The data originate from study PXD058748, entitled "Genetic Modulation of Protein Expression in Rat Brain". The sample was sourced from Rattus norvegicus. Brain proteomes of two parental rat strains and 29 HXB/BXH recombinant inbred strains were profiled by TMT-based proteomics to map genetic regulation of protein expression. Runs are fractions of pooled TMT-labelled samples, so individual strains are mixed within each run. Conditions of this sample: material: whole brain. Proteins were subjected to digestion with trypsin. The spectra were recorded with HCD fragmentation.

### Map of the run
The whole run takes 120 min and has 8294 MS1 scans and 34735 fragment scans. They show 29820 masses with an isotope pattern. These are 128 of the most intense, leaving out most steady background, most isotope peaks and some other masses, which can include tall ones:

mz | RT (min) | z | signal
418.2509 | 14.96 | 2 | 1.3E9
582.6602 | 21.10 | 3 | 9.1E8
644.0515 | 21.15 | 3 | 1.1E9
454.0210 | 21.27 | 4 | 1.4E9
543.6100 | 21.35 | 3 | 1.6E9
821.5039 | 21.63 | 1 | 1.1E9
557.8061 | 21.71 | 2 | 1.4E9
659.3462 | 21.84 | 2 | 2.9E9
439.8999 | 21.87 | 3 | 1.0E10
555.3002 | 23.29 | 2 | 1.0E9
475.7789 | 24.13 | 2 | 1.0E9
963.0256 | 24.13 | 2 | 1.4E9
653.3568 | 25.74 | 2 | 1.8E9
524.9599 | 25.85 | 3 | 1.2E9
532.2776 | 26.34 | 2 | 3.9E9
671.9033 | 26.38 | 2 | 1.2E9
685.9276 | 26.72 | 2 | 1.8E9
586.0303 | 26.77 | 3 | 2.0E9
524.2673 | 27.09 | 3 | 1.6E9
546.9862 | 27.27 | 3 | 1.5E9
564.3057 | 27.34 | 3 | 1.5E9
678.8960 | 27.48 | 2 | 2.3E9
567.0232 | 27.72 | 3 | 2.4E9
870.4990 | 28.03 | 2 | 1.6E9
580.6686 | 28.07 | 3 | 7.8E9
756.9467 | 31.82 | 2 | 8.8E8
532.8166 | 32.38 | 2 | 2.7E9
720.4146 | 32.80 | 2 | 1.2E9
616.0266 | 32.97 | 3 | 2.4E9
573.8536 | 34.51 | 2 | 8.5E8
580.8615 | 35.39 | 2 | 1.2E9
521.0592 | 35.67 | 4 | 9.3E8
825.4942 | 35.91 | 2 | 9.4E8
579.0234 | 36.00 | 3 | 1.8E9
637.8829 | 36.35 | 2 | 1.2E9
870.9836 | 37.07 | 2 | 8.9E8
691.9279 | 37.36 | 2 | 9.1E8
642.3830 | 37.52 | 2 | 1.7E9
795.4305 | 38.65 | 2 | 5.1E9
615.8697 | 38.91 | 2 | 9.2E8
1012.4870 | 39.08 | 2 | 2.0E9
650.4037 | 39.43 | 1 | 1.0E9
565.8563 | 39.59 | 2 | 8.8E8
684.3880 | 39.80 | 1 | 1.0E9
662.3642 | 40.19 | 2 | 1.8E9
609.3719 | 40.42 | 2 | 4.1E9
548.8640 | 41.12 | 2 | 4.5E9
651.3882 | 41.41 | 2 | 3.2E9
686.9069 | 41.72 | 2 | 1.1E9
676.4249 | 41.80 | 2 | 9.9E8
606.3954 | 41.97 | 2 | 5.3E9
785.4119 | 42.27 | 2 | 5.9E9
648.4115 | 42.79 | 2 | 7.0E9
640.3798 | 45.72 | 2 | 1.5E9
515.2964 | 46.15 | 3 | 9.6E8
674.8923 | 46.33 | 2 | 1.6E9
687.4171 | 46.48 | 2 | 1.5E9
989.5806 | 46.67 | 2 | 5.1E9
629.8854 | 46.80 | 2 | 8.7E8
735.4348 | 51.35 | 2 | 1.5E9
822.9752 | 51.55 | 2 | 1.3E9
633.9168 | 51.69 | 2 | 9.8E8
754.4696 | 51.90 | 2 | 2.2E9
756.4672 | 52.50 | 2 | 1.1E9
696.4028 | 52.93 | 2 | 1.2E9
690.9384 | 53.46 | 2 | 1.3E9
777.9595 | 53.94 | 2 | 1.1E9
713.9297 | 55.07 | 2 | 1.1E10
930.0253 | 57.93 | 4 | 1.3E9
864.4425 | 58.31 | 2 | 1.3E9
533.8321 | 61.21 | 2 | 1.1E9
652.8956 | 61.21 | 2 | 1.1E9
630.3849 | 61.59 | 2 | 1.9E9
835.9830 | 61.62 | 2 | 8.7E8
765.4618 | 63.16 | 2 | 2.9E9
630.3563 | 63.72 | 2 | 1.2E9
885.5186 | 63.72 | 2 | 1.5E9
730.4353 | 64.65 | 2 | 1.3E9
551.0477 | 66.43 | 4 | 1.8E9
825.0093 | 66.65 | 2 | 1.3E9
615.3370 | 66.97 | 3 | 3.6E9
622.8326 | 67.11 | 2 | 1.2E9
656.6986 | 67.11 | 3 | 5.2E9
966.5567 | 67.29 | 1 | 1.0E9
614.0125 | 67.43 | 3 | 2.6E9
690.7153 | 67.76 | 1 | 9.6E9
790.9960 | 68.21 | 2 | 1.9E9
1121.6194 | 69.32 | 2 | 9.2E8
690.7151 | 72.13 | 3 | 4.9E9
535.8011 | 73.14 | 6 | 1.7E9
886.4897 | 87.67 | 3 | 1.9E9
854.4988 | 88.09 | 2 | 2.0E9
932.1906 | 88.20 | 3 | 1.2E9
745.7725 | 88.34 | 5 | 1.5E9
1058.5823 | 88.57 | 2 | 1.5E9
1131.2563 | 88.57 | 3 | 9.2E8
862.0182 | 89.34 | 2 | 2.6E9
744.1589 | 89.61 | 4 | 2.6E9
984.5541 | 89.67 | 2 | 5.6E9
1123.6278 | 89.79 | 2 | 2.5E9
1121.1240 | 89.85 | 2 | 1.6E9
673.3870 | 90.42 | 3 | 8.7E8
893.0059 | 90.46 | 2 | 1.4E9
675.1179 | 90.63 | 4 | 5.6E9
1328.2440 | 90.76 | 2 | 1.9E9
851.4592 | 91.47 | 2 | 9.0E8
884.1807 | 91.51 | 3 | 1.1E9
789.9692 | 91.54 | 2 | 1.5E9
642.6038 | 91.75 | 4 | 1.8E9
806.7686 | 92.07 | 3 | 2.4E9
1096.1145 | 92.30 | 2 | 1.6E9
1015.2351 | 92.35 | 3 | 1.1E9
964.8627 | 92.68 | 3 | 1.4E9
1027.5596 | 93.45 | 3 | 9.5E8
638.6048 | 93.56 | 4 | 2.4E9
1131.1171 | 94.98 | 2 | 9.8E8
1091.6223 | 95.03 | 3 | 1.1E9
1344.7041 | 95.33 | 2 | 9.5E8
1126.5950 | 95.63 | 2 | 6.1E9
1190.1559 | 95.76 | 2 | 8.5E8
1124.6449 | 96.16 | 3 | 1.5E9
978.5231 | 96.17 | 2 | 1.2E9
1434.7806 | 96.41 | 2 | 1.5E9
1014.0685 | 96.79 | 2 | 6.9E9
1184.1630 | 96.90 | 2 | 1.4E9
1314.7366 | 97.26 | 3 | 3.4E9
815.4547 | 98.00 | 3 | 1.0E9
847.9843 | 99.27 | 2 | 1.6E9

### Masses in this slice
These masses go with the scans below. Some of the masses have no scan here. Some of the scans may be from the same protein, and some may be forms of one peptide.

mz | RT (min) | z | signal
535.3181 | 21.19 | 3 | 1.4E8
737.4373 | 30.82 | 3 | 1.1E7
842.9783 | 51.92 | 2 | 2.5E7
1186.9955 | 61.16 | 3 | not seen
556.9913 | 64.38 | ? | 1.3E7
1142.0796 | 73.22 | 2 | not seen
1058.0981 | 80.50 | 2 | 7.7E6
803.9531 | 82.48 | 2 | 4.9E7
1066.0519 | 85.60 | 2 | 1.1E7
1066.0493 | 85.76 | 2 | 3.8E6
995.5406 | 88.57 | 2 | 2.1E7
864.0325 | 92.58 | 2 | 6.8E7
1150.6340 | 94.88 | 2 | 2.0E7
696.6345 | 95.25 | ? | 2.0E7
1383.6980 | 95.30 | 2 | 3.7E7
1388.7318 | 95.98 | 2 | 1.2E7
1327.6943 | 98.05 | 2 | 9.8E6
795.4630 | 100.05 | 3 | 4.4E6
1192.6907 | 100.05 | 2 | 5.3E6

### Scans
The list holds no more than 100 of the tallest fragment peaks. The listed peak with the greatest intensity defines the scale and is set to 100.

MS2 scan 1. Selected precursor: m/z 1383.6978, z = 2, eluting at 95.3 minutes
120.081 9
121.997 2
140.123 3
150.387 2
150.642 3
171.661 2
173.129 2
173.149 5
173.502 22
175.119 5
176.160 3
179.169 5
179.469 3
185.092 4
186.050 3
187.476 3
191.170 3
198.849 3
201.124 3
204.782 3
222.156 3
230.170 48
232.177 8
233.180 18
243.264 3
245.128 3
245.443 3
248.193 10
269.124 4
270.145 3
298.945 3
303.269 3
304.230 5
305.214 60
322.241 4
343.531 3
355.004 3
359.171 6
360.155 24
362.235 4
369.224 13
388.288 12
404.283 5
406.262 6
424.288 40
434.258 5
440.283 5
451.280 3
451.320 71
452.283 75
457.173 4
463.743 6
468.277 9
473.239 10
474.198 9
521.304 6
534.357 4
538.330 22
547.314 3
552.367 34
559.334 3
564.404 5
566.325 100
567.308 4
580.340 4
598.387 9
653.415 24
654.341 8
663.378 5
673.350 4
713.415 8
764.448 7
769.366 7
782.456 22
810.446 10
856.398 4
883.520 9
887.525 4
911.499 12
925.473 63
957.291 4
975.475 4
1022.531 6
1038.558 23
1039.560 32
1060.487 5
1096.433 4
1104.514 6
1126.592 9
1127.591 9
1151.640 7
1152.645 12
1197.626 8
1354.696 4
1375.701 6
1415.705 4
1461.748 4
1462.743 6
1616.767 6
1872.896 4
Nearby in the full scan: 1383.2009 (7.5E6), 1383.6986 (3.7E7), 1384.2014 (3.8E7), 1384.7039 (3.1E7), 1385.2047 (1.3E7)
Peak annotations: {"y1": 451.320, "y2": 552.367, "y3": 653.415, "y4": 782.456, "y5": 911.499, "y6": 1039.560, "y7": 1126.592, "y8": 1197.626, "b1": 452.283, "b2": 566.325, "b3": 663.378, "b4": 810.446, "b5": 925.473, "b6": 1038.558, "b7": 1151.640, "y2-18": 534.357, "y4-18": 764.448, "y6-17": 1022.531, "a1": 424.288, "a2": 538.330, "int(IS-28)": 173.129, "int(IS)": 201.124, "int(PF)": 245.128, "int(NPF)": 359.171, "int(PFD)": 360.155, "int(PFDL)": 473.239, "int(NPFD)": 474.198, "immonium F": 120.081, "cleaved tag": 305.214, "y7+i": 1127.591}
Putative IDs:
  (tmtpro)-FNPFDLISDSEASQEETTK(tmtpro) [high]
Source protein: Protein piccolo (Pclo, Q9JKS6)

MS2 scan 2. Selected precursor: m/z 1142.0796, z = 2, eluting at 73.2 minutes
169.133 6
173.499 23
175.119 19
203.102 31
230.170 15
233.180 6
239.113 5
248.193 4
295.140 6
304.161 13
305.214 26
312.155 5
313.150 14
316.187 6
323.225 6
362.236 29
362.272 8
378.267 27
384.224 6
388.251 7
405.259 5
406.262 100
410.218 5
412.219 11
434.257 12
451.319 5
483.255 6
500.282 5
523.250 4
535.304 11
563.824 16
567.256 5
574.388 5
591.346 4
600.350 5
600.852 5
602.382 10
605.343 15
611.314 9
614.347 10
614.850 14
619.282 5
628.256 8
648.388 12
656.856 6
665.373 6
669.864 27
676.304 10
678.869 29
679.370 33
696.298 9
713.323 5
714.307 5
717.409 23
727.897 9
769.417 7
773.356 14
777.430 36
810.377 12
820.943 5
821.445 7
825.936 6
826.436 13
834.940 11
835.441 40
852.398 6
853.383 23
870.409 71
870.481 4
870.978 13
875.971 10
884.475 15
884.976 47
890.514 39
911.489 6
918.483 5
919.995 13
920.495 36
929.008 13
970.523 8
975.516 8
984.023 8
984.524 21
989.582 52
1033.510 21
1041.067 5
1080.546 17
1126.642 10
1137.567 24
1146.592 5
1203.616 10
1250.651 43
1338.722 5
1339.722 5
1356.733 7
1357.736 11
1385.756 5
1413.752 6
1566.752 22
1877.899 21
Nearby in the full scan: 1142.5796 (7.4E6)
Peak annotations: {"y1": 175.119, "y2": 304.161, "y4": 619.282, "y5": 676.304, "y6": 773.356, "y7": 870.409, "y9": 1080.546, "y10": 1137.567, "y11": 1250.651, "y14": 1566.752, "y17": 1877.899, "b1": 406.262, "b3": 602.382, "b4": 717.409, "b6": 918.483, "b7": 1033.510, "b8": 1146.592, "b9": 1203.616, "b11": 1413.752, "y7-18": 852.398, "y7-17": 853.383, "a1": 378.267, "a3": 574.388, "a11": 1385.756, "int(PVD)": 312.155, "int(PPGWE)": 567.256, "int(PVDSND)": 628.256, "int(PPGWEE)": 696.298, "cleaved tag": 305.214}
Putative IDs:
  (tmtpro)-TPVDSNDLGPLPPGWEER [high]
Source protein: E3 ubiquitin-protein ligase NEDD4 (Nedd4, Q62940)

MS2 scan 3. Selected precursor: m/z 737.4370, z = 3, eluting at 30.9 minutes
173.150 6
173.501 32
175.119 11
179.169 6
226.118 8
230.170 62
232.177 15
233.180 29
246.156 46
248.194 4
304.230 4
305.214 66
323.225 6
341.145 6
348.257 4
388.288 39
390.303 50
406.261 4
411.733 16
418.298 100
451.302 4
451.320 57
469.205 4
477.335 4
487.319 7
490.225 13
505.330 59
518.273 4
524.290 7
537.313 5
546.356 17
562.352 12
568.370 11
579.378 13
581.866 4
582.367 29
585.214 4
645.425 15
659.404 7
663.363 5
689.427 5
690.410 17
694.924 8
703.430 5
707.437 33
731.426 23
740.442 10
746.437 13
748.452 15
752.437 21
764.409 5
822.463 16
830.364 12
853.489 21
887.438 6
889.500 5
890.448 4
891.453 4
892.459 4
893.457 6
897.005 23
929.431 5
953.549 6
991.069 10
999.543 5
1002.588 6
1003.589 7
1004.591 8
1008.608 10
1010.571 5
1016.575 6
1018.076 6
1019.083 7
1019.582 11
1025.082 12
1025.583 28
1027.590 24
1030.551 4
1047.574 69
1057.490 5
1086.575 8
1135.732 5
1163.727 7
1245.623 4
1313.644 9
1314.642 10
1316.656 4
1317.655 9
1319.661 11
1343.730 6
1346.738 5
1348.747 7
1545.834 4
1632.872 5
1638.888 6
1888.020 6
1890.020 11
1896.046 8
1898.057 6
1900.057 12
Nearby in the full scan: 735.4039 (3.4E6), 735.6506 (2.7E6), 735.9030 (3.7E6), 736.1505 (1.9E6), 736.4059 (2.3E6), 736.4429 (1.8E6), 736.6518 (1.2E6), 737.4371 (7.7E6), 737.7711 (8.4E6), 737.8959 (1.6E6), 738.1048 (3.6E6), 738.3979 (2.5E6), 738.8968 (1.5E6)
Peak annotations: {"y1": 451.320, "y2": 579.378, "y3": 707.437, "y4": 822.463, "y4^2": 411.733, "y6": 1047.574, "y6^2": 524.290, "y7^2": 740.442, "y9^2": 853.489, "y10^2": 897.005, "b1": 418.298, "b2": 505.330, "b4": 731.426, "b5": 1163.727, "b5^2": 582.367, "b7^2": 694.924, "b8^2": 752.437, "y2-17": 562.352, "y3-18": 689.427, "y3-17": 690.410, "y6-17": 1030.551, "b2-18": 487.319, "a1": 390.303, "a2": 477.335, "a4": 703.430, "a5": 1135.732, "int(PQ)": 226.118, "int(PQD)": 341.145, "int(PQDQ)": 469.205, "int(PEK(tmtpro))": 659.404, "int(SPEK(tmtpro))": 746.437, "int(PEK(tmtpro)PQD)": 999.543, "cleaved tag": 305.214}
Putative IDs:
  (tmtpro)-ISPEK(tmtpro)PQDQQK(tmtpro) [high]
Source protein: Protein piccolo (Pclo, Q9JKS6)

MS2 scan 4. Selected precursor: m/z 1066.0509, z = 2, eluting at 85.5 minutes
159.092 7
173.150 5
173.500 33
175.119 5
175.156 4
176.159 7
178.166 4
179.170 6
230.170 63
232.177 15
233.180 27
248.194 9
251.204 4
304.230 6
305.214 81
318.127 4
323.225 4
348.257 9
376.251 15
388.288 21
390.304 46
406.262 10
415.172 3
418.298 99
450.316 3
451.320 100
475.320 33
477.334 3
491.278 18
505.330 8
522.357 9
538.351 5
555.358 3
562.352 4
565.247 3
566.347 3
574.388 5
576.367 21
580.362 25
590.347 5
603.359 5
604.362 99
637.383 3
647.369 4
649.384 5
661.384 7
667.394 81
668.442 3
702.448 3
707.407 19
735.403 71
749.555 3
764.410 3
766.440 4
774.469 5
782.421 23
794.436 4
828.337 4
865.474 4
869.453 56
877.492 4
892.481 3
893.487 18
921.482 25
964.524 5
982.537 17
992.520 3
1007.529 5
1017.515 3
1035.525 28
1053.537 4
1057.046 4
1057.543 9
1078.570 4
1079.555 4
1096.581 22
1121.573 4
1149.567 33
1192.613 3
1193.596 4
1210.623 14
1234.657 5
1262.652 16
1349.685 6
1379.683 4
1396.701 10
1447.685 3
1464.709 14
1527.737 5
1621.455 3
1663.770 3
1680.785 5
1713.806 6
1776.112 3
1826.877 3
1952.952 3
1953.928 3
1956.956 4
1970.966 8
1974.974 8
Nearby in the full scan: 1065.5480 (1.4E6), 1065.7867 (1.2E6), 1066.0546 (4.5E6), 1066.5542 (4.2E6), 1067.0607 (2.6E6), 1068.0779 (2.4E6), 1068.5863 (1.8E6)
Peak annotations: {"y1": 451.320, "y2": 580.362, "y3": 667.394, "y4": 782.421, "y5": 869.453, "y6": 982.537, "y7": 1096.581, "y8": 1210.623, "y9": 1396.701, "y10": 1527.737, "y12": 1713.806, "b1": 418.298, "b2": 475.320, "b3": 604.362, "b4": 735.403, "b5": 921.482, "b6": 1035.525, "b7": 1149.567, "b8": 1262.652, "b9": 1349.685, "b10": 1464.709, "b12": 1680.785, "y2-18": 562.352, "y3-18": 649.384, "y4-18": 764.410, "y6-18": 964.524, "y7-18": 1078.570, "y7-17": 1079.555, "y8-18": 1192.613, "y8-17": 1193.596, "y9-17": 1379.683, "b6-18": 1017.515, "b10-17": 1447.685, "b12-17": 1663.770, "a1": 390.304, "a3": 576.367, "a4": 707.407, "a5": 893.487, "a6": 1007.529, "a7": 1121.573, "a8": 1234.657, "p-18^2": 1057.046, "p-17^2": 1057.543, "int(MW)": 318.127, "int(WNN)": 415.172, "immonium W": 159.092, "cleaved tag": 305.214}
Putative IDs:
  (tmtpro)-LGEMWNNLSDSEK(tmtpro) [high]
Source protein: High mobility group box 3 like 1 (Hmgb3, A0A0G2JVF5)

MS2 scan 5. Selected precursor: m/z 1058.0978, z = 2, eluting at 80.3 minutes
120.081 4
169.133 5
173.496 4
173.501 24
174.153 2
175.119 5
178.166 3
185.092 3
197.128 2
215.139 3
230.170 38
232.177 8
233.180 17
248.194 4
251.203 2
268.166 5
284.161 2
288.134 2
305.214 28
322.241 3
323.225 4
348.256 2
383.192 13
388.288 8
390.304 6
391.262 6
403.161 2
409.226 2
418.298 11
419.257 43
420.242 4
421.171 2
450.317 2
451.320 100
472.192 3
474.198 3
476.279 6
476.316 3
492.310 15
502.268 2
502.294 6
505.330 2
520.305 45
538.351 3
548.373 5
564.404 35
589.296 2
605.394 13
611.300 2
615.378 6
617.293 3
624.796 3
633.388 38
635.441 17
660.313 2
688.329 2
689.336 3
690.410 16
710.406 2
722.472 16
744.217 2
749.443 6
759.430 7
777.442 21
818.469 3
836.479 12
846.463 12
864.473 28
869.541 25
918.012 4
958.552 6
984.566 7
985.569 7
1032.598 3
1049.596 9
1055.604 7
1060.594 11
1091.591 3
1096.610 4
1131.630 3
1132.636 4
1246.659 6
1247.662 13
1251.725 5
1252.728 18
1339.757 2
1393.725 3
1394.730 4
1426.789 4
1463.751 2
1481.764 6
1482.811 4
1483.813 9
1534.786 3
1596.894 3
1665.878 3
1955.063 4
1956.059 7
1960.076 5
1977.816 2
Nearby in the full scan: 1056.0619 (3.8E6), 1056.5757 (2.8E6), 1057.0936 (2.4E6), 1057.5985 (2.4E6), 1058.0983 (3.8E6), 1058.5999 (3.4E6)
Peak annotations: {"y1": 451.320, "y2": 564.404, "y3": 635.441, "y4": 722.472, "y5": 869.541, "y6": 984.566, "y7": 1055.604, "y9": 1251.725, "y12": 1482.811, "b1": 419.257, "b2": 520.305, "b3": 633.388, "b4": 690.410, "b5": 777.442, "b6": 864.473, "b8": 1060.594, "b9": 1131.630, "b10": 1246.659, "b11": 1393.725, "b2-18": 502.294, "b3-18": 615.378, "b5-18": 759.430, "b6-18": 846.463, "a1": 391.262, "a2": 492.310, "a3": 605.394, "a5": 749.443, "a6": 836.479, "a8": 1032.598, "int(PV-28)": 169.133, "int(SP)": 185.092, "int(PV)": 197.128, "int(TI)": 215.139, "int(PVA)": 268.166, "int(SPV)": 284.161, "int(PVAD)": 383.192, "int(ADFS)": 421.171, "int(PVADFS)": 617.293, "immonium F": 120.081, "cleaved tag": 305.214, "y6+i": 985.569, "b9+i": 1132.636, "b11+i": 1394.730}
Putative IDs:
  (tmtpro)-NTIGSSPVADFSAIK(tmtpro) [high]
Source protein: Epidermal growth factor receptor pathway substrate 15 (Eps15, A0A8I5YC99)

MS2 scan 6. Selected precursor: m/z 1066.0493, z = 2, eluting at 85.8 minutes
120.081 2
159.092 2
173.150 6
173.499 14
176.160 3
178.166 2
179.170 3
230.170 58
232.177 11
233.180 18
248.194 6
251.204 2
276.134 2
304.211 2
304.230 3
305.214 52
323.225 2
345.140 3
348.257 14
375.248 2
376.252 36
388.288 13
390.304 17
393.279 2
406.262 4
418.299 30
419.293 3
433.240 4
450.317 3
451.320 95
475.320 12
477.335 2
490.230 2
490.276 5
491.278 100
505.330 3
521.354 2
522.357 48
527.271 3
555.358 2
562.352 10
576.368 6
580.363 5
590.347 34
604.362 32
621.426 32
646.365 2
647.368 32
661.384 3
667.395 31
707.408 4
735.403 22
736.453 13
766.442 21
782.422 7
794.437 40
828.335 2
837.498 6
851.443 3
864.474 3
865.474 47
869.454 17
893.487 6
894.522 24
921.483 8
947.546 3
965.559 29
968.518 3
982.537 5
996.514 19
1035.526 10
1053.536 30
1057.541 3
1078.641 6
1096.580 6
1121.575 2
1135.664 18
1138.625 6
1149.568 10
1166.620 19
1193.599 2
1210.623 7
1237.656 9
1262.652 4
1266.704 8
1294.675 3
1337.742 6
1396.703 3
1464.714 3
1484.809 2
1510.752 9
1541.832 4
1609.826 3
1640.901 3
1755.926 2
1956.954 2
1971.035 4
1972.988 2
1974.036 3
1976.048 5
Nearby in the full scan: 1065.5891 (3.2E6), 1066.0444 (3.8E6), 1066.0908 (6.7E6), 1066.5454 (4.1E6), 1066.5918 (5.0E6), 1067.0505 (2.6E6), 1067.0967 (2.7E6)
Same precursor as scan 4 and at about the same time. Shared peaks include scan 4's y2, y3, y4, y5, y6, y7, y8 and y9.
Peak annotations: {"y1": 451.320, "y2": 580.363, "y3": 667.395, "y4": 782.422, "y5": 869.454, "y6": 982.537, "y7": 1096.580, "y8": 1210.623, "y9": 1396.703, "b1": 418.299, "b2": 475.320, "b3": 604.362, "b4": 735.403, "b5": 921.483, "b6": 1035.526, "b7": 1149.568, "b8": 1262.652, "b10": 1464.714, "y2-18": 562.352, "y5-18": 851.443, "y8-17": 1193.599, "a1": 390.304, "a3": 576.368, "a4": 707.408, "a5": 893.487, "a7": 1121.575, "p-17^2": 1057.541, "immonium W": 159.092, "cleaved tag": 305.214}
Putative IDs:
  (tmtpro)-LGEMWNNLSDSEK(tmtpro) [high]
Source protein: High mobility group box 3 like 1 (Hmgb3, A0A0G2JVF5)

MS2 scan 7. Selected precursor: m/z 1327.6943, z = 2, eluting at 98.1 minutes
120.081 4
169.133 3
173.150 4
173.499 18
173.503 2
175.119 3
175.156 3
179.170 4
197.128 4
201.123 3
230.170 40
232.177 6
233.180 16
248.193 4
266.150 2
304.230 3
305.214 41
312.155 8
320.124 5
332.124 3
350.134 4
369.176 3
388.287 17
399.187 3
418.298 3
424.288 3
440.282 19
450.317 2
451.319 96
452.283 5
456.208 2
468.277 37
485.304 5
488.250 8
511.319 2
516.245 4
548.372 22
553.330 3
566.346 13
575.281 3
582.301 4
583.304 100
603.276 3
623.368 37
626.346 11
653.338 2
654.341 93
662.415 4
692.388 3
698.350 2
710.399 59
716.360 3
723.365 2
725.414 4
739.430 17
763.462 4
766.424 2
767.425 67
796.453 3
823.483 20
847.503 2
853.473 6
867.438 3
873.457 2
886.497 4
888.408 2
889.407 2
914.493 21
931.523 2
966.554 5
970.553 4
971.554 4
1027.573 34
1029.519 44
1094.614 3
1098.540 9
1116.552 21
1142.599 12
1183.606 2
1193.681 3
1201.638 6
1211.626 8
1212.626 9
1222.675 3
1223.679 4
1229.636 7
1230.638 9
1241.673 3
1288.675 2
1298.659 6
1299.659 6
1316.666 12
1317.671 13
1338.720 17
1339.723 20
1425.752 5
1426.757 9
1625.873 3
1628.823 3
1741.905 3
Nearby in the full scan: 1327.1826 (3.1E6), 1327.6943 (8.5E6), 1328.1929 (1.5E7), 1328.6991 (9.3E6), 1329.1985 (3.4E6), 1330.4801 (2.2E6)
Peak annotations: {"y1": 451.319, "y2": 566.346, "y3": 623.368, "y4": 710.399, "y5": 823.483, "y6": 970.553, "y7": 1027.573, "y8": 1142.599, "y9": 1241.673, "y10": 1338.720, "y11": 1425.752, "y13": 1625.873, "b1": 468.277, "b2": 583.304, "b3": 654.341, "b4": 767.425, "b5": 914.493, "b6": 1029.519, "b7": 1116.552, "b8": 1229.636, "b9": 1316.666, "y4-18": 692.388, "b7-18": 1098.540, "b8-18": 1211.626, "b9-18": 1298.659, "a1": 440.282, "a3": 626.346, "a4": 739.430, "a5": 886.497, "a8": 1201.638, "a9": 1288.675, "int(PV-28)": 169.133, "int(PV)": 197.128, "int(SL)": 201.123, "int(PVD)": 312.155, "int(DGF)": 320.124, "int(FDS-18)": 332.124, "int(FDS)": 350.134, "int(PVDG)": 369.176, "int(SPVD)": 399.187, "int(PVDGF)": 516.245, "immonium F": 120.081, "cleaved tag": 305.214, "y6+i": 971.554, "b8-18+i": 1212.626, "b8+i": 1230.638, "b9-18+i": 1299.659, "b9+i": 1317.671, "y10+i": 1339.723}
Putative IDs:
  (tmtpro)-YDAIFDSLSPVDGFLSGDK(tmtpro) [high]
Source protein: Epidermal growth factor receptor pathway substrate 15 (Eps15, A0A8I5YC99)

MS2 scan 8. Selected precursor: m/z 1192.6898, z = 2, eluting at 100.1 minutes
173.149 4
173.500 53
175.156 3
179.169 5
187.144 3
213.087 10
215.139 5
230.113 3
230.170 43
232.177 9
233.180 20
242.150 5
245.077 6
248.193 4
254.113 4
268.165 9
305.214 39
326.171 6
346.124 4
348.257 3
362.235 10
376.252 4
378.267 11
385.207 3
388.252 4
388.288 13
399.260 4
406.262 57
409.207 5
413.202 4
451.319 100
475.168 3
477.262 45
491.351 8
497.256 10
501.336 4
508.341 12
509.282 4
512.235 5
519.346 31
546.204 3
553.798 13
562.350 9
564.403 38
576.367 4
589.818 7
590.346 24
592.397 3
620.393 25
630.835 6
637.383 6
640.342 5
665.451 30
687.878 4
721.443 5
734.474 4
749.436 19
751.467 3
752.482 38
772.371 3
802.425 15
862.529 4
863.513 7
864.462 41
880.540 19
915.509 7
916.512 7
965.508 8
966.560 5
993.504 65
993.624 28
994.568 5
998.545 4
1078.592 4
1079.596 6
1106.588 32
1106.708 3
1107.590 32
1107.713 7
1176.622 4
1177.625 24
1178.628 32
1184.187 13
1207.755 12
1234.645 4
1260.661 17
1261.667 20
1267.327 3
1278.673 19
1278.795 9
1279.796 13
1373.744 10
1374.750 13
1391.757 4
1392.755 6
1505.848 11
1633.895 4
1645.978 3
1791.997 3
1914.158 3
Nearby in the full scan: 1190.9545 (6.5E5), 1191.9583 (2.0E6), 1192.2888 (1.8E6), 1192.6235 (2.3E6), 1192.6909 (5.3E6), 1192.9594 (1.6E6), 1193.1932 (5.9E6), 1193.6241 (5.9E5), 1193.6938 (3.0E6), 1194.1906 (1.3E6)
Peak annotations: {"y1": 451.319, "y2": 564.403, "y3": 665.451, "y4": 752.482, "y5": 880.540, "y6": 993.624, "y7": 1106.708, "y8": 1207.755, "y9": 1278.795, "b1": 406.262, "b2": 519.346, "b3": 620.393, "b4": 749.436, "b5": 864.462, "b6": 993.504, "b7": 1106.588, "b8": 1177.625, "b9": 1278.673, "b10": 1391.757, "y4-18": 734.474, "y5-18": 862.529, "y5-17": 863.513, "b2-18": 501.336, "b9-18": 1260.661, "b10-18": 1373.744, "a1": 378.267, "a2": 491.351, "a3": 592.397, "a4": 721.443, "a6": 965.508, "a7": 1078.592, "p-17^2": 1184.187, "int(LT-28)": 187.144, "int(LT)": 215.139, "int(LQ)": 242.150, "int(ED)": 245.077, "int(TED)": 346.124, "int(IATI)": 399.260, "int(TEDE)": 475.168, "cleaved tag": 305.214, "b7+i": 1107.590, "b8+i": 1178.628, "b9-18+i": 1261.667, "y9+i": 1279.796, "b10-18+i": 1374.750, "b10+i": 1392.755}
Putative IDs:
  (tmtpro)-TLTEDEIATILQSTLK(tmtpro) [high]
Source protein: non-specific serine/threonine protein kinase (Stk4, A0A8I5Y708)

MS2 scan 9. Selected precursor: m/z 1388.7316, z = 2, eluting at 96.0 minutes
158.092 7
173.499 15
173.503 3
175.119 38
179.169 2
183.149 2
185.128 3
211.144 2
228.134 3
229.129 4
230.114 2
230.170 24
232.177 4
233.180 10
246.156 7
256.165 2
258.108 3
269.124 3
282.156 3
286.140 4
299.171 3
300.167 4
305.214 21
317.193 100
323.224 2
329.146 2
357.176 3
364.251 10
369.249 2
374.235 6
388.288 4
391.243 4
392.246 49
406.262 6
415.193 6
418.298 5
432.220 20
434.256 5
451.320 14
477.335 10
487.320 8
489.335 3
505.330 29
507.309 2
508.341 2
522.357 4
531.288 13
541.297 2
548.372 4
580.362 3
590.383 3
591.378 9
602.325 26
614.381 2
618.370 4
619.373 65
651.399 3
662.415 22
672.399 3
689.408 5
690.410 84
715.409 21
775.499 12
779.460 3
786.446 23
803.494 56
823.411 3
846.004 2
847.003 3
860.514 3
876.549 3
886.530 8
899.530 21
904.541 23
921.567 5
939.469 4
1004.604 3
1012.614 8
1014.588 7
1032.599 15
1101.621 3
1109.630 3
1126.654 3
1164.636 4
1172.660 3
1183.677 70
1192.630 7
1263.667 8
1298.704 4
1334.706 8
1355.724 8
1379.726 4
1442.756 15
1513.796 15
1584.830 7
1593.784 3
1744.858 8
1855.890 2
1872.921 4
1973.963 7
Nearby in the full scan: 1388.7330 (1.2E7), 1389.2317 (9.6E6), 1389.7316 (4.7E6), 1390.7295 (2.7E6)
Peak annotations: {"y1": 175.119, "y2": 246.156, "y3": 317.193, "y4": 432.220, "y5": 531.288, "y6": 602.325, "y7": 715.409, "y8": 786.446, "y9": 899.530, "y10": 1012.614, "y11": 1126.654, "y12": 1183.677, "y13": 1298.704, "y14": 1355.724, "y15": 1442.756, "y16": 1513.796, "y17": 1584.830, "y18": 1744.858, "y19": 1872.921, "y20": 1973.963, "b1": 392.246, "b2": 505.330, "b3": 619.373, "b4": 690.410, "b5": 803.494, "b6": 904.541, "b7": 1032.599, "b8": 1192.630, "b9": 1263.667, "b10": 1334.706, "b13": 1593.784, "y1-17": 158.092, "y2-17": 229.129, "y3-17": 300.167, "y4-17": 415.193, "y11-17": 1109.630, "y19-17": 1855.890, "b2-18": 487.320, "b4-18": 672.399, "b6-18": 886.530, "b7-18": 1014.588, "a1": 364.251, "a2": 477.335, "a3": 591.378, "a4": 662.415, "a5": 775.499, "a6": 876.549, "a7": 1004.604, "a8": 1164.636, "p-18^2": 1379.726, "int(AL)": 185.128, "int(LN)": 228.134, "int(TQ)": 230.114, "int(ALA)": 256.165, "int(DAA)": 258.108, "int(AVD)": 286.140, "int(LNA)": 299.171, "int(AVDA)": 357.176, "int(LALA)": 369.249, "cleaved tag": 305.214}
Putative IDs:
  (tmtpro)-SLNALTQC(cam)AASGDGNILALAVDAAR [high]
Source protein: Methylmalonyl-CoA mutase, mitochondrial (Mmut, D3ZKG1)

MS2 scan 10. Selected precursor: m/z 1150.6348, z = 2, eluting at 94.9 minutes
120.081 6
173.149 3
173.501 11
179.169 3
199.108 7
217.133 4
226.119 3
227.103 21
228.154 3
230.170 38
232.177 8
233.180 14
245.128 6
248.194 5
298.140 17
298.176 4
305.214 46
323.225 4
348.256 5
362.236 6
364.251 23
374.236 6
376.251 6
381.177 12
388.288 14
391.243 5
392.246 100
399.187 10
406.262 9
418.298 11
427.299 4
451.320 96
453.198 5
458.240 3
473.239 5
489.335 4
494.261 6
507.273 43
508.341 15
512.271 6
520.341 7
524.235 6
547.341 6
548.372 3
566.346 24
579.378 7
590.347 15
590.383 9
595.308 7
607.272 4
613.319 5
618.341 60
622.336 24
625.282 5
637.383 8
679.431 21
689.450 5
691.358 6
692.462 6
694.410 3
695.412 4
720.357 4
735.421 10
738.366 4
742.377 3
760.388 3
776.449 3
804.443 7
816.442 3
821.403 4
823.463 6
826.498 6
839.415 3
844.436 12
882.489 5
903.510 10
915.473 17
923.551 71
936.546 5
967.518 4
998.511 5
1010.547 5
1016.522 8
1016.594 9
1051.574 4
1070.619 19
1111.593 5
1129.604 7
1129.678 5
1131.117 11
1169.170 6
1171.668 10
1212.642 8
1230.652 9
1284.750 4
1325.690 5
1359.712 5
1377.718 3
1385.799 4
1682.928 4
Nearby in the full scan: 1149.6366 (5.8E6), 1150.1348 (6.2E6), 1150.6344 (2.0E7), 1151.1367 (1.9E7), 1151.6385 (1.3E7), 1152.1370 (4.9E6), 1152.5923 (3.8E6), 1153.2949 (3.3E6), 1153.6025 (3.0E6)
Peak annotations: {"y1": 451.320, "y2": 566.346, "y3": 679.431, "y4": 826.498, "y5": 923.551, "y6": 1070.619, "y7": 1171.668, "y8": 1284.750, "y9": 1385.799, "y12": 1682.928, "b1": 392.246, "b3": 618.341, "b5": 844.436, "b6": 915.473, "b7": 1016.522, "b8": 1129.604, "b9": 1230.652, "b10": 1377.718, "b7-18": 998.511, "b8-18": 1111.593, "b9-18": 1212.642, "b10-18": 1359.712, "a1": 364.251, "a3": 590.347, "a5": 816.442, "int(PE-28)": 199.108, "int(FP-28)": 217.133, "int(PE)": 227.103, "int(FP)": 245.128, "int(PEA)": 298.140, "int(PEAT)": 399.187, "int(PEPE)": 453.198, "int(PFLD)": 473.239, "int(PEATL)": 512.271, "int(PEPEA)": 524.235, "int(PEATLT)": 613.319, "int(PEPEAT)": 625.282, "immonium F": 120.081, "cleaved tag": 305.214}
Putative IDs:
  (tmtpro)-SPEPEATLTFPFLDK(tmtpro) [high]
Source protein: LIM and calponin homology domains 1 (Limch1, A0A8I5XVC5)

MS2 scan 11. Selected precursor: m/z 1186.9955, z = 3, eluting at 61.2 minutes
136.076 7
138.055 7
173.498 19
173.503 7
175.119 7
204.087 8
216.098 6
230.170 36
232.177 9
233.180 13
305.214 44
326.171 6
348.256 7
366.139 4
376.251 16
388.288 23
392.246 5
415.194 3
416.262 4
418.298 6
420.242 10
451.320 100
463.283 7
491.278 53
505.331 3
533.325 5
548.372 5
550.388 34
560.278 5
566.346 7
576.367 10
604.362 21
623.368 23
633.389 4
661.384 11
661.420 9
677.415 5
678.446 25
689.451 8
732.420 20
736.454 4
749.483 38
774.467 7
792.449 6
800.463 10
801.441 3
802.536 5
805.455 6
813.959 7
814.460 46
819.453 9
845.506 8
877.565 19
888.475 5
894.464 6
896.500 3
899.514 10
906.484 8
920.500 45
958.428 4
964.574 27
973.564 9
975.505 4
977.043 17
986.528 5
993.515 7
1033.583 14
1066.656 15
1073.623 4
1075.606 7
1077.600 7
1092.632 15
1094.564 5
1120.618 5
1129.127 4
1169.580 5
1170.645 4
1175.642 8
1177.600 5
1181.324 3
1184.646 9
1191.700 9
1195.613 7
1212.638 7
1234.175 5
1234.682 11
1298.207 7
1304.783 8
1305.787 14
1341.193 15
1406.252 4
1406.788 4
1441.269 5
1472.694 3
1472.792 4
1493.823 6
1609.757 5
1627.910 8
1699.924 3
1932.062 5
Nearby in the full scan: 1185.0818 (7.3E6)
Peak annotations: {"y1": 451.320, "y2": 550.388, "y3": 678.446, "y4": 749.483, "y6": 964.574, "y7": 1092.632, "y8": 1191.700, "y10": 1406.788, "y11": 1493.823, "y15": 1932.062, "b1": 376.251, "b2": 491.278, "b3": 604.362, "b4": 732.420, "b5": 819.453, "b6": 906.484, "b7": 993.515, "b8": 1094.564, "b9": 1195.613, "b10": 1627.910, "b10^2": 814.460, "b12^2": 920.500, "b13^2": 977.043, "b14^2": 1033.583, "b16^2": 1120.618, "b17^2": 1184.646, "b18^2": 1234.175, "b19^2": 1298.207, "b22^2": 1441.269, "y3-17": 661.420, "y7-17": 1075.606, "b5-18": 801.441, "b6-18": 888.475, "b7-18": 975.505, "b9-18": 1177.600, "b10-18^2": 805.455, "b17-18^2": 1175.642, "a1": 348.256, "a2": 463.283, "a3": 576.367, "p-17^3": 1181.324, "int(QS)": 216.098, "int(PDI)": 326.171, "int(QSQA)": 415.194, "cleaved tag": 305.214, "b18^2+i": 1234.682}
Putative IDs:
  (tmtpro)-ADIQSSSTTK(tmtpro)PDILSSQVQSQAQVK(tmtpro) [high]
Source protein: Protein piccolo (Pclo, Q9JKS6)

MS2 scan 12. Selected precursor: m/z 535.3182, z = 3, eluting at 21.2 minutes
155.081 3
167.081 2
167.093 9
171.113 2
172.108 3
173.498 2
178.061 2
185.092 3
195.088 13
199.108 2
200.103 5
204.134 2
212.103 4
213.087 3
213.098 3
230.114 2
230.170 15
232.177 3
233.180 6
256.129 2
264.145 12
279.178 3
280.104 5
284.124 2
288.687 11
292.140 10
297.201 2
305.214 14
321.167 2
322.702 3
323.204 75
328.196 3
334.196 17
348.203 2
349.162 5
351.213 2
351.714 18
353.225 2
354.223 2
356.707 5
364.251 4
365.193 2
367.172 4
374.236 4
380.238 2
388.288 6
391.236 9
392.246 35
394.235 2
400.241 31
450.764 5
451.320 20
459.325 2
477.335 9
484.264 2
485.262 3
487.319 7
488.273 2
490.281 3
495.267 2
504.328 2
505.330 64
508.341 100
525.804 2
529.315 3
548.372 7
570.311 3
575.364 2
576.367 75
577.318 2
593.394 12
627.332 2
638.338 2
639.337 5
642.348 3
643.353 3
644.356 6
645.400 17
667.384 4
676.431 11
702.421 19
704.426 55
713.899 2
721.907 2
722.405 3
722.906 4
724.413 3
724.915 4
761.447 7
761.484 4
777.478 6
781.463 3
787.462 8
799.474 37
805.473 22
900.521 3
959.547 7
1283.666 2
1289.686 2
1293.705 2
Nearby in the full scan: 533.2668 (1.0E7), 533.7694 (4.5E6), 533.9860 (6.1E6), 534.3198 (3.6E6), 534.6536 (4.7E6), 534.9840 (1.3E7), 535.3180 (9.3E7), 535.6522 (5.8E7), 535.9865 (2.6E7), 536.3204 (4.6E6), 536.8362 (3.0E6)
Peak annotations: {"y1": 451.320, "y2": 508.341, "y3": 645.400, "y3^2": 323.204, "y4": 702.421, "y4^2": 351.714, "y5": 799.474, "y5^2": 400.241, "y6": 900.521, "y6^2": 450.764, "b1": 392.246, "b2": 505.330, "b3": 576.367, "b4": 704.426, "b5": 805.473, "b7": 959.547, "b9^2": 577.318, "b2-18": 487.319, "b5-18": 787.462, "a1": 364.251, "a2": 477.335, "a3": 548.372, "a4": 676.431, "a5": 777.478, "p-18^3": 529.315, "int(PG)": 155.081, "int(GH-28)": 167.093, "int(TP-28)": 171.113, "int(AQ-28)": 172.108, "int(GH)": 195.088, "int(TP)": 199.108, "int(AQ)": 200.103, "int(QT-18)": 212.103, "int(QT)": 230.114, "int(TPG)": 256.129, "int(PGH)": 292.140, "int(PGHG)": 349.162, "cleaved tag": 305.214}
Putative IDs:
  (tmtpro)-SLAQTPGHGK(tmtpro) [high]
Source protein: Protein piccolo (Pclo, Q9JKS6)

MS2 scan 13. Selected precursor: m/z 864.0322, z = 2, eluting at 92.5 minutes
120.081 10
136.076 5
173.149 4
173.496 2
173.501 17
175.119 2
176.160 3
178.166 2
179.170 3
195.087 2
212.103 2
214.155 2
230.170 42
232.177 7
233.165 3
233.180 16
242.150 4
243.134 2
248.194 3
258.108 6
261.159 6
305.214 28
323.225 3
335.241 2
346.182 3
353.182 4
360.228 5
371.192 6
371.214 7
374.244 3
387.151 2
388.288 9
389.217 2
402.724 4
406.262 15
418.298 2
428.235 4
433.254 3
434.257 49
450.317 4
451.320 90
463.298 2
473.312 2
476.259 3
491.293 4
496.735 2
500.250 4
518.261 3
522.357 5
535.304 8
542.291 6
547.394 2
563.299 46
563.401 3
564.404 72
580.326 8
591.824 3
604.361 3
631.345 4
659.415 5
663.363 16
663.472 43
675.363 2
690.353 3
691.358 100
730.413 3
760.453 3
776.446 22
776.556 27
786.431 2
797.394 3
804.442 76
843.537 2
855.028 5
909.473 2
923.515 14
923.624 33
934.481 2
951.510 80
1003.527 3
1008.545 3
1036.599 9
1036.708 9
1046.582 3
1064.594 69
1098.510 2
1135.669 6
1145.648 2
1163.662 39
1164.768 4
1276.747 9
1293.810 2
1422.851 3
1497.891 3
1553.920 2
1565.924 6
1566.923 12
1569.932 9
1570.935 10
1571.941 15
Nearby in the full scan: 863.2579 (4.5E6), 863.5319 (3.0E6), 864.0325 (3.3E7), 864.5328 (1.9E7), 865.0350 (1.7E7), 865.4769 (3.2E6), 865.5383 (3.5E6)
Peak annotations: {"y1": 451.320, "y2": 564.404, "y3": 663.472, "y4": 776.556, "y5": 923.624, "y6": 1036.708, "y7": 1164.768, "y8": 1293.810, "b1": 434.257, "b2": 563.299, "b3": 691.358, "b4": 804.442, "b5": 951.510, "b6": 1064.594, "b7": 1163.662, "b8": 1276.747, "b4-18": 786.431, "b5-17": 934.481, "b6-18": 1046.582, "b7-18": 1145.648, "a1": 406.262, "a2": 535.304, "a3": 663.363, "a4": 776.446, "a5": 923.515, "a6": 1036.599, "a7": 1135.669, "p-18^2": 855.028, "int(QI-28)": 214.155, "int(IF-28)": 233.165, "int(QI)": 242.150, "int(EQ)": 258.108, "int(IF)": 261.159, "int(EQI-18)": 353.182, "int(FLV)": 360.228, "int(EQI)": 371.192, "int(IFL)": 374.244, "int(QIF)": 389.217, "int(IFLV)": 473.312, "int(EQIF)": 518.261, "immonium F": 120.081, "cleaved tag": 305.214}
Putative IDs:
  (tmtpro)-EEQIFLVLK(tmtpro) [high]
Source protein: Serine/threonine-protein kinase BRSK1 (Brsk1, B2DD29)

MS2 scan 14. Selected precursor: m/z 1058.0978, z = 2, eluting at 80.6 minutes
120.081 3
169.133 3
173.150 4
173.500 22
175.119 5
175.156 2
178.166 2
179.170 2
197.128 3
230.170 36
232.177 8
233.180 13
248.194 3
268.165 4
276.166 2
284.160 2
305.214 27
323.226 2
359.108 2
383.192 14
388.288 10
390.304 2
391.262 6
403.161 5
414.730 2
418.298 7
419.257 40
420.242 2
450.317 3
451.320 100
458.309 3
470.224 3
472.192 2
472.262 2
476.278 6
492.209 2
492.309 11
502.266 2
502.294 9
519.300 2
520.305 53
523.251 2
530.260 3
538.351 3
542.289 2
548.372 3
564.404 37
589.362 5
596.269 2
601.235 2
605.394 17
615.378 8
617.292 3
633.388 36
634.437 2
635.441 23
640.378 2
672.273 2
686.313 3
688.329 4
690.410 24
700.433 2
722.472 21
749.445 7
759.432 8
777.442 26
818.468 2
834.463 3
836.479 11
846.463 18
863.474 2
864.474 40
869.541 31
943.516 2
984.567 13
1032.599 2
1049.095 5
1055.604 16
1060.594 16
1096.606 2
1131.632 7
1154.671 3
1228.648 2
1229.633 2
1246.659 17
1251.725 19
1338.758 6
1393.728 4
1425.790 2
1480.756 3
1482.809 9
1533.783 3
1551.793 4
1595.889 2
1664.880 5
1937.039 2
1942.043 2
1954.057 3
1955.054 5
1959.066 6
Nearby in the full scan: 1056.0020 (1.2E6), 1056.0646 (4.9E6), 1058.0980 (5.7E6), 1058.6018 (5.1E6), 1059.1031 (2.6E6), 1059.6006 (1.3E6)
Same precursor as scan 5 and at about the same time. Shared peaks include that scan's y2, y3, y4, y5, y6, y7, y9 and y12.
Peak annotations: {"y1": 451.320, "y2": 564.404, "y3": 635.441, "y4": 722.472, "y5": 869.541, "y6": 984.567, "y7": 1055.604, "y8": 1154.671, "y9": 1251.725, "y10": 1338.758, "y11": 1425.790, "y12": 1482.809, "y13": 1595.889, "b1": 419.257, "b2": 520.305, "b3": 633.388, "b4": 690.410, "b5": 777.442, "b6": 864.474, "b8": 1060.594, "b9": 1131.632, "b10": 1246.659, "b11": 1393.728, "b12": 1480.756, "b13": 1551.793, "b14": 1664.880, "y7-18^2": 519.300, "b2-18": 502.294, "b3-18": 615.378, "b5-18": 759.432, "b6-18": 846.463, "b7-18": 943.516, "b10-18": 1228.648, "b10-17": 1229.633, "b13-18": 1533.783, "a1": 391.262, "a2": 492.309, "a3": 605.394, "a5": 749.445, "a6": 836.479, "a8": 1032.599, "p-18^2": 1049.095, "int(PV-28)": 169.133, "int(PV)": 197.128, "int(PVA)": 268.165, "int(SPV)": 284.160, "int(PVAD)": 383.192, "int(PVADF)": 530.260, "int(PVADFS)": 617.292, "immonium F": 120.081, "cleaved tag": 305.214}
Putative IDs:
  (tmtpro)-NTIGSSPVADFSAIK(tmtpro) [high]
Source protein: Epidermal growth factor receptor pathway substrate 15 (Eps15, A0A8I5YC99)

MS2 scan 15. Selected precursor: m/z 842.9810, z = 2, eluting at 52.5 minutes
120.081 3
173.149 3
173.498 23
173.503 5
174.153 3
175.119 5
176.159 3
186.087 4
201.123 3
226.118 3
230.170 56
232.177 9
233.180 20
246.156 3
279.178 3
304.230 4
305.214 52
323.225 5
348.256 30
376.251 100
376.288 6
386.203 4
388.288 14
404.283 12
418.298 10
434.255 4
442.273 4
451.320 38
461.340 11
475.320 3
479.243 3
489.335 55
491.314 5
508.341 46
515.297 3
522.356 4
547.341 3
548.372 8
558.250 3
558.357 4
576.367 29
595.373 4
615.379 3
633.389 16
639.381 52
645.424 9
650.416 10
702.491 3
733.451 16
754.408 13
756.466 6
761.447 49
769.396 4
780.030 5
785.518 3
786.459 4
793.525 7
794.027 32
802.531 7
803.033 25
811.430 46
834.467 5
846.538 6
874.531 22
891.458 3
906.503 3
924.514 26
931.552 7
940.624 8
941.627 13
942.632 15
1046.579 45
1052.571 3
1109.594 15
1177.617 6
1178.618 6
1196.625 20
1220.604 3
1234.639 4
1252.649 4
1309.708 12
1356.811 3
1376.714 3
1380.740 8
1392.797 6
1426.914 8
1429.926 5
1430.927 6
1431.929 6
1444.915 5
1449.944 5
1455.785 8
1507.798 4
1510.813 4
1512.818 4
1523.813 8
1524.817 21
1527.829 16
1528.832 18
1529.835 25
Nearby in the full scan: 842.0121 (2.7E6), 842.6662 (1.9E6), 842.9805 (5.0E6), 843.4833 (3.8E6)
Peak annotations: {"y1": 451.320, "y2": 508.341, "y3": 639.381, "y4": 754.408, "y5": 811.430, "y6": 924.514, "y7": 1052.571, "y8": 1109.594, "y9": 1196.625, "y10": 1309.708, "b1": 376.251, "b2": 489.335, "b3": 576.367, "b4": 633.389, "b5": 761.447, "b6": 874.531, "b7": 931.552, "b8": 1046.579, "b9": 1177.617, "b10": 1234.639, "y2-17": 491.314, "y6-18": 906.503, "y9-18": 1178.618, "b3-18": 558.357, "b4-18": 615.379, "a1": 348.256, "a2": 461.340, "a3": 548.372, "a5": 733.451, "a6": 846.538, "p-17^2": 834.467, "int(GQ)": 186.087, "int(IS)": 201.123, "int(ISGQ)": 386.203, "cleaved tag": 305.214}
Putative IDs:
  (tmtpro)-AISGQLGDMGK(tmtpro) [high]
Source protein: Protein piccolo (Pclo, Q9JKS6)

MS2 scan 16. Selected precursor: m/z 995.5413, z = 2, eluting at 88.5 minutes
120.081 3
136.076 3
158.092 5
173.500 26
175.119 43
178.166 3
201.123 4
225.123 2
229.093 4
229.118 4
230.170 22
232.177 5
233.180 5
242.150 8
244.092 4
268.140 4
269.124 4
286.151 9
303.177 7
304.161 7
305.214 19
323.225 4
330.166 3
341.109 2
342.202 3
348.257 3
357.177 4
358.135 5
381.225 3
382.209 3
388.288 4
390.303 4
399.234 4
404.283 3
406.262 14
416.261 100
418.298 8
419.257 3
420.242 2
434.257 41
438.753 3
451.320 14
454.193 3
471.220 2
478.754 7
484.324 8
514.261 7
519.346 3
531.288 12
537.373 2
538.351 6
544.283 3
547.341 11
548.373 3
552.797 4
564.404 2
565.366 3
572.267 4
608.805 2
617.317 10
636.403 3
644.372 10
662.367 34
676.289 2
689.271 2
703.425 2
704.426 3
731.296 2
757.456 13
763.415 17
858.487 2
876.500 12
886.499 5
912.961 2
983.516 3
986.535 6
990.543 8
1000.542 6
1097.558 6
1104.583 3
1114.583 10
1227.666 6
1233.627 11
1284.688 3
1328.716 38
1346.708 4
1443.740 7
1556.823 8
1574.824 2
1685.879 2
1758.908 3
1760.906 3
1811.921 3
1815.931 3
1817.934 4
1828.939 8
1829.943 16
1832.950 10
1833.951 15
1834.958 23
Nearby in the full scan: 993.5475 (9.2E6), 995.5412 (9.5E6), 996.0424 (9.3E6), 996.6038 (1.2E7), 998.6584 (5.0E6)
Peak annotations: {"y1": 175.119, "y2": 303.177, "y3": 416.261, "y4": 531.288, "y5": 644.372, "y6": 757.456, "y7": 886.499, "y8": 1000.542, "y9": 1114.583, "y10": 1227.666, "y11": 1328.716, "y12": 1443.740, "y13": 1556.823, "b1": 434.257, "b2": 547.341, "b3": 662.367, "b4": 763.415, "b5": 876.500, "b6": 990.543, "b7": 1104.583, "b8": 1233.627, "b9": 1346.708, "b11": 1574.824, "y1-17": 158.092, "y2-17": 286.151, "y3-17": 399.234, "y4-17": 514.261, "y8-17": 983.516, "y9-17": 1097.558, "b5-18": 858.487, "a1": 406.262, "a2": 519.346, "p-18^2": 986.535, "int(LD-28)": 201.123, "int(NN)": 229.093, "int(LD)": 229.118, "int(LQ)": 242.150, "int(NE)": 244.092, "int(LDT)": 330.166, "int(IID)": 342.202, "int(NEI)": 357.177, "int(NNE)": 358.135, "int(LNNE)": 471.220, "cleaved tag": 305.214}
Putative IDs:
  (tmtpro)-ELDTLNNEIIDLQR [high]
Source protein: Epidermal growth factor receptor pathway substrate 15 (Eps15, A0A8I5YC99)

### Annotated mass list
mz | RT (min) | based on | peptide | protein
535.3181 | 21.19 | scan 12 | (tmtpro)-SLAQTPGHGK(tmtpro) | Pclo
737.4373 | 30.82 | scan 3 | (tmtpro)-ISPEK(tmtpro)PQDQQK(tmtpro) | Pclo
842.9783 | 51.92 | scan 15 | (tmtpro)-AISGQLGDMGK(tmtpro) | Pclo
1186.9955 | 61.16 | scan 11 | (tmtpro)-ADIQSSSTTK(tmtpro)PDILSSQVQSQAQVK(tmtpro) | Pclo
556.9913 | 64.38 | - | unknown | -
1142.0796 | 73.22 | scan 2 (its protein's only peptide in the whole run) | (tmtpro)-TPVDSNDLGPLPPGWEER | Nedd4 (rests on one peptide)
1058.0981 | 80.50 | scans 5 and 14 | (tmtpro)-NTIGSSPVADFSAIK(tmtpro) | Eps15
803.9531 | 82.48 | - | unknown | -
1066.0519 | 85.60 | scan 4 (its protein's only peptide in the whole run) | (tmtpro)-LGEMWNNLSDSEK(tmtpro) | Hmgb3 (rests on one peptide)
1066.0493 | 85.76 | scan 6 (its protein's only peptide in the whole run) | (tmtpro)-LGEMWNNLSDSEK(tmtpro) | Hmgb3 (rests on one peptide)
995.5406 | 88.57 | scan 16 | (tmtpro)-ELDTLNNEIIDLQR | Eps15
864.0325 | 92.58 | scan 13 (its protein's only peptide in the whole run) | (tmtpro)-EEQIFLVLK(tmtpro) | Brsk1 (rests on one peptide)
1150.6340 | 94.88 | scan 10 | (tmtpro)-SPEPEATLTFPFLDK(tmtpro) | Limch1
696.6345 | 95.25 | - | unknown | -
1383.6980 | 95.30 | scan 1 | (tmtpro)-FNPFDLISDSEASQEETTK(tmtpro) | Pclo
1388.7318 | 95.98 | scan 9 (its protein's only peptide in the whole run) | (tmtpro)-SLNALTQC(cam)AASGDGNILALAVDAAR | Mmut (rests on one peptide)
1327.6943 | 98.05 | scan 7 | (tmtpro)-YDAIFDSLSPVDGFLSGDK(tmtpro) | Eps15
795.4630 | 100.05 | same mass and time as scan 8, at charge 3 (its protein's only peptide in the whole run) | (tmtpro)-TLTEDEIATILQSTLK(tmtpro) | Stk4 (rests on one peptide)
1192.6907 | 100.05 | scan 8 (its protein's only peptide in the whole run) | (tmtpro)-TLTEDEIATILQSTLK(tmtpro) | Stk4 (rests on one peptide)

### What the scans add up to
- Scans 1, 3, 11, 12 and 15: 5 peptides of Protein piccolo (Pclo, Q9JKS6). These scans cover residues 169-187, 329-338, 717-741, 1065-1075 and 1389-1399 of its 5085 residues.
- Scans 5, 7, 14 and 16: 3 peptides of Epidermal growth factor receptor pathway substrate 15 (Eps15, A0A8I5YC99). These scans cover residues 132-150 and 355-383 of its 933 residues.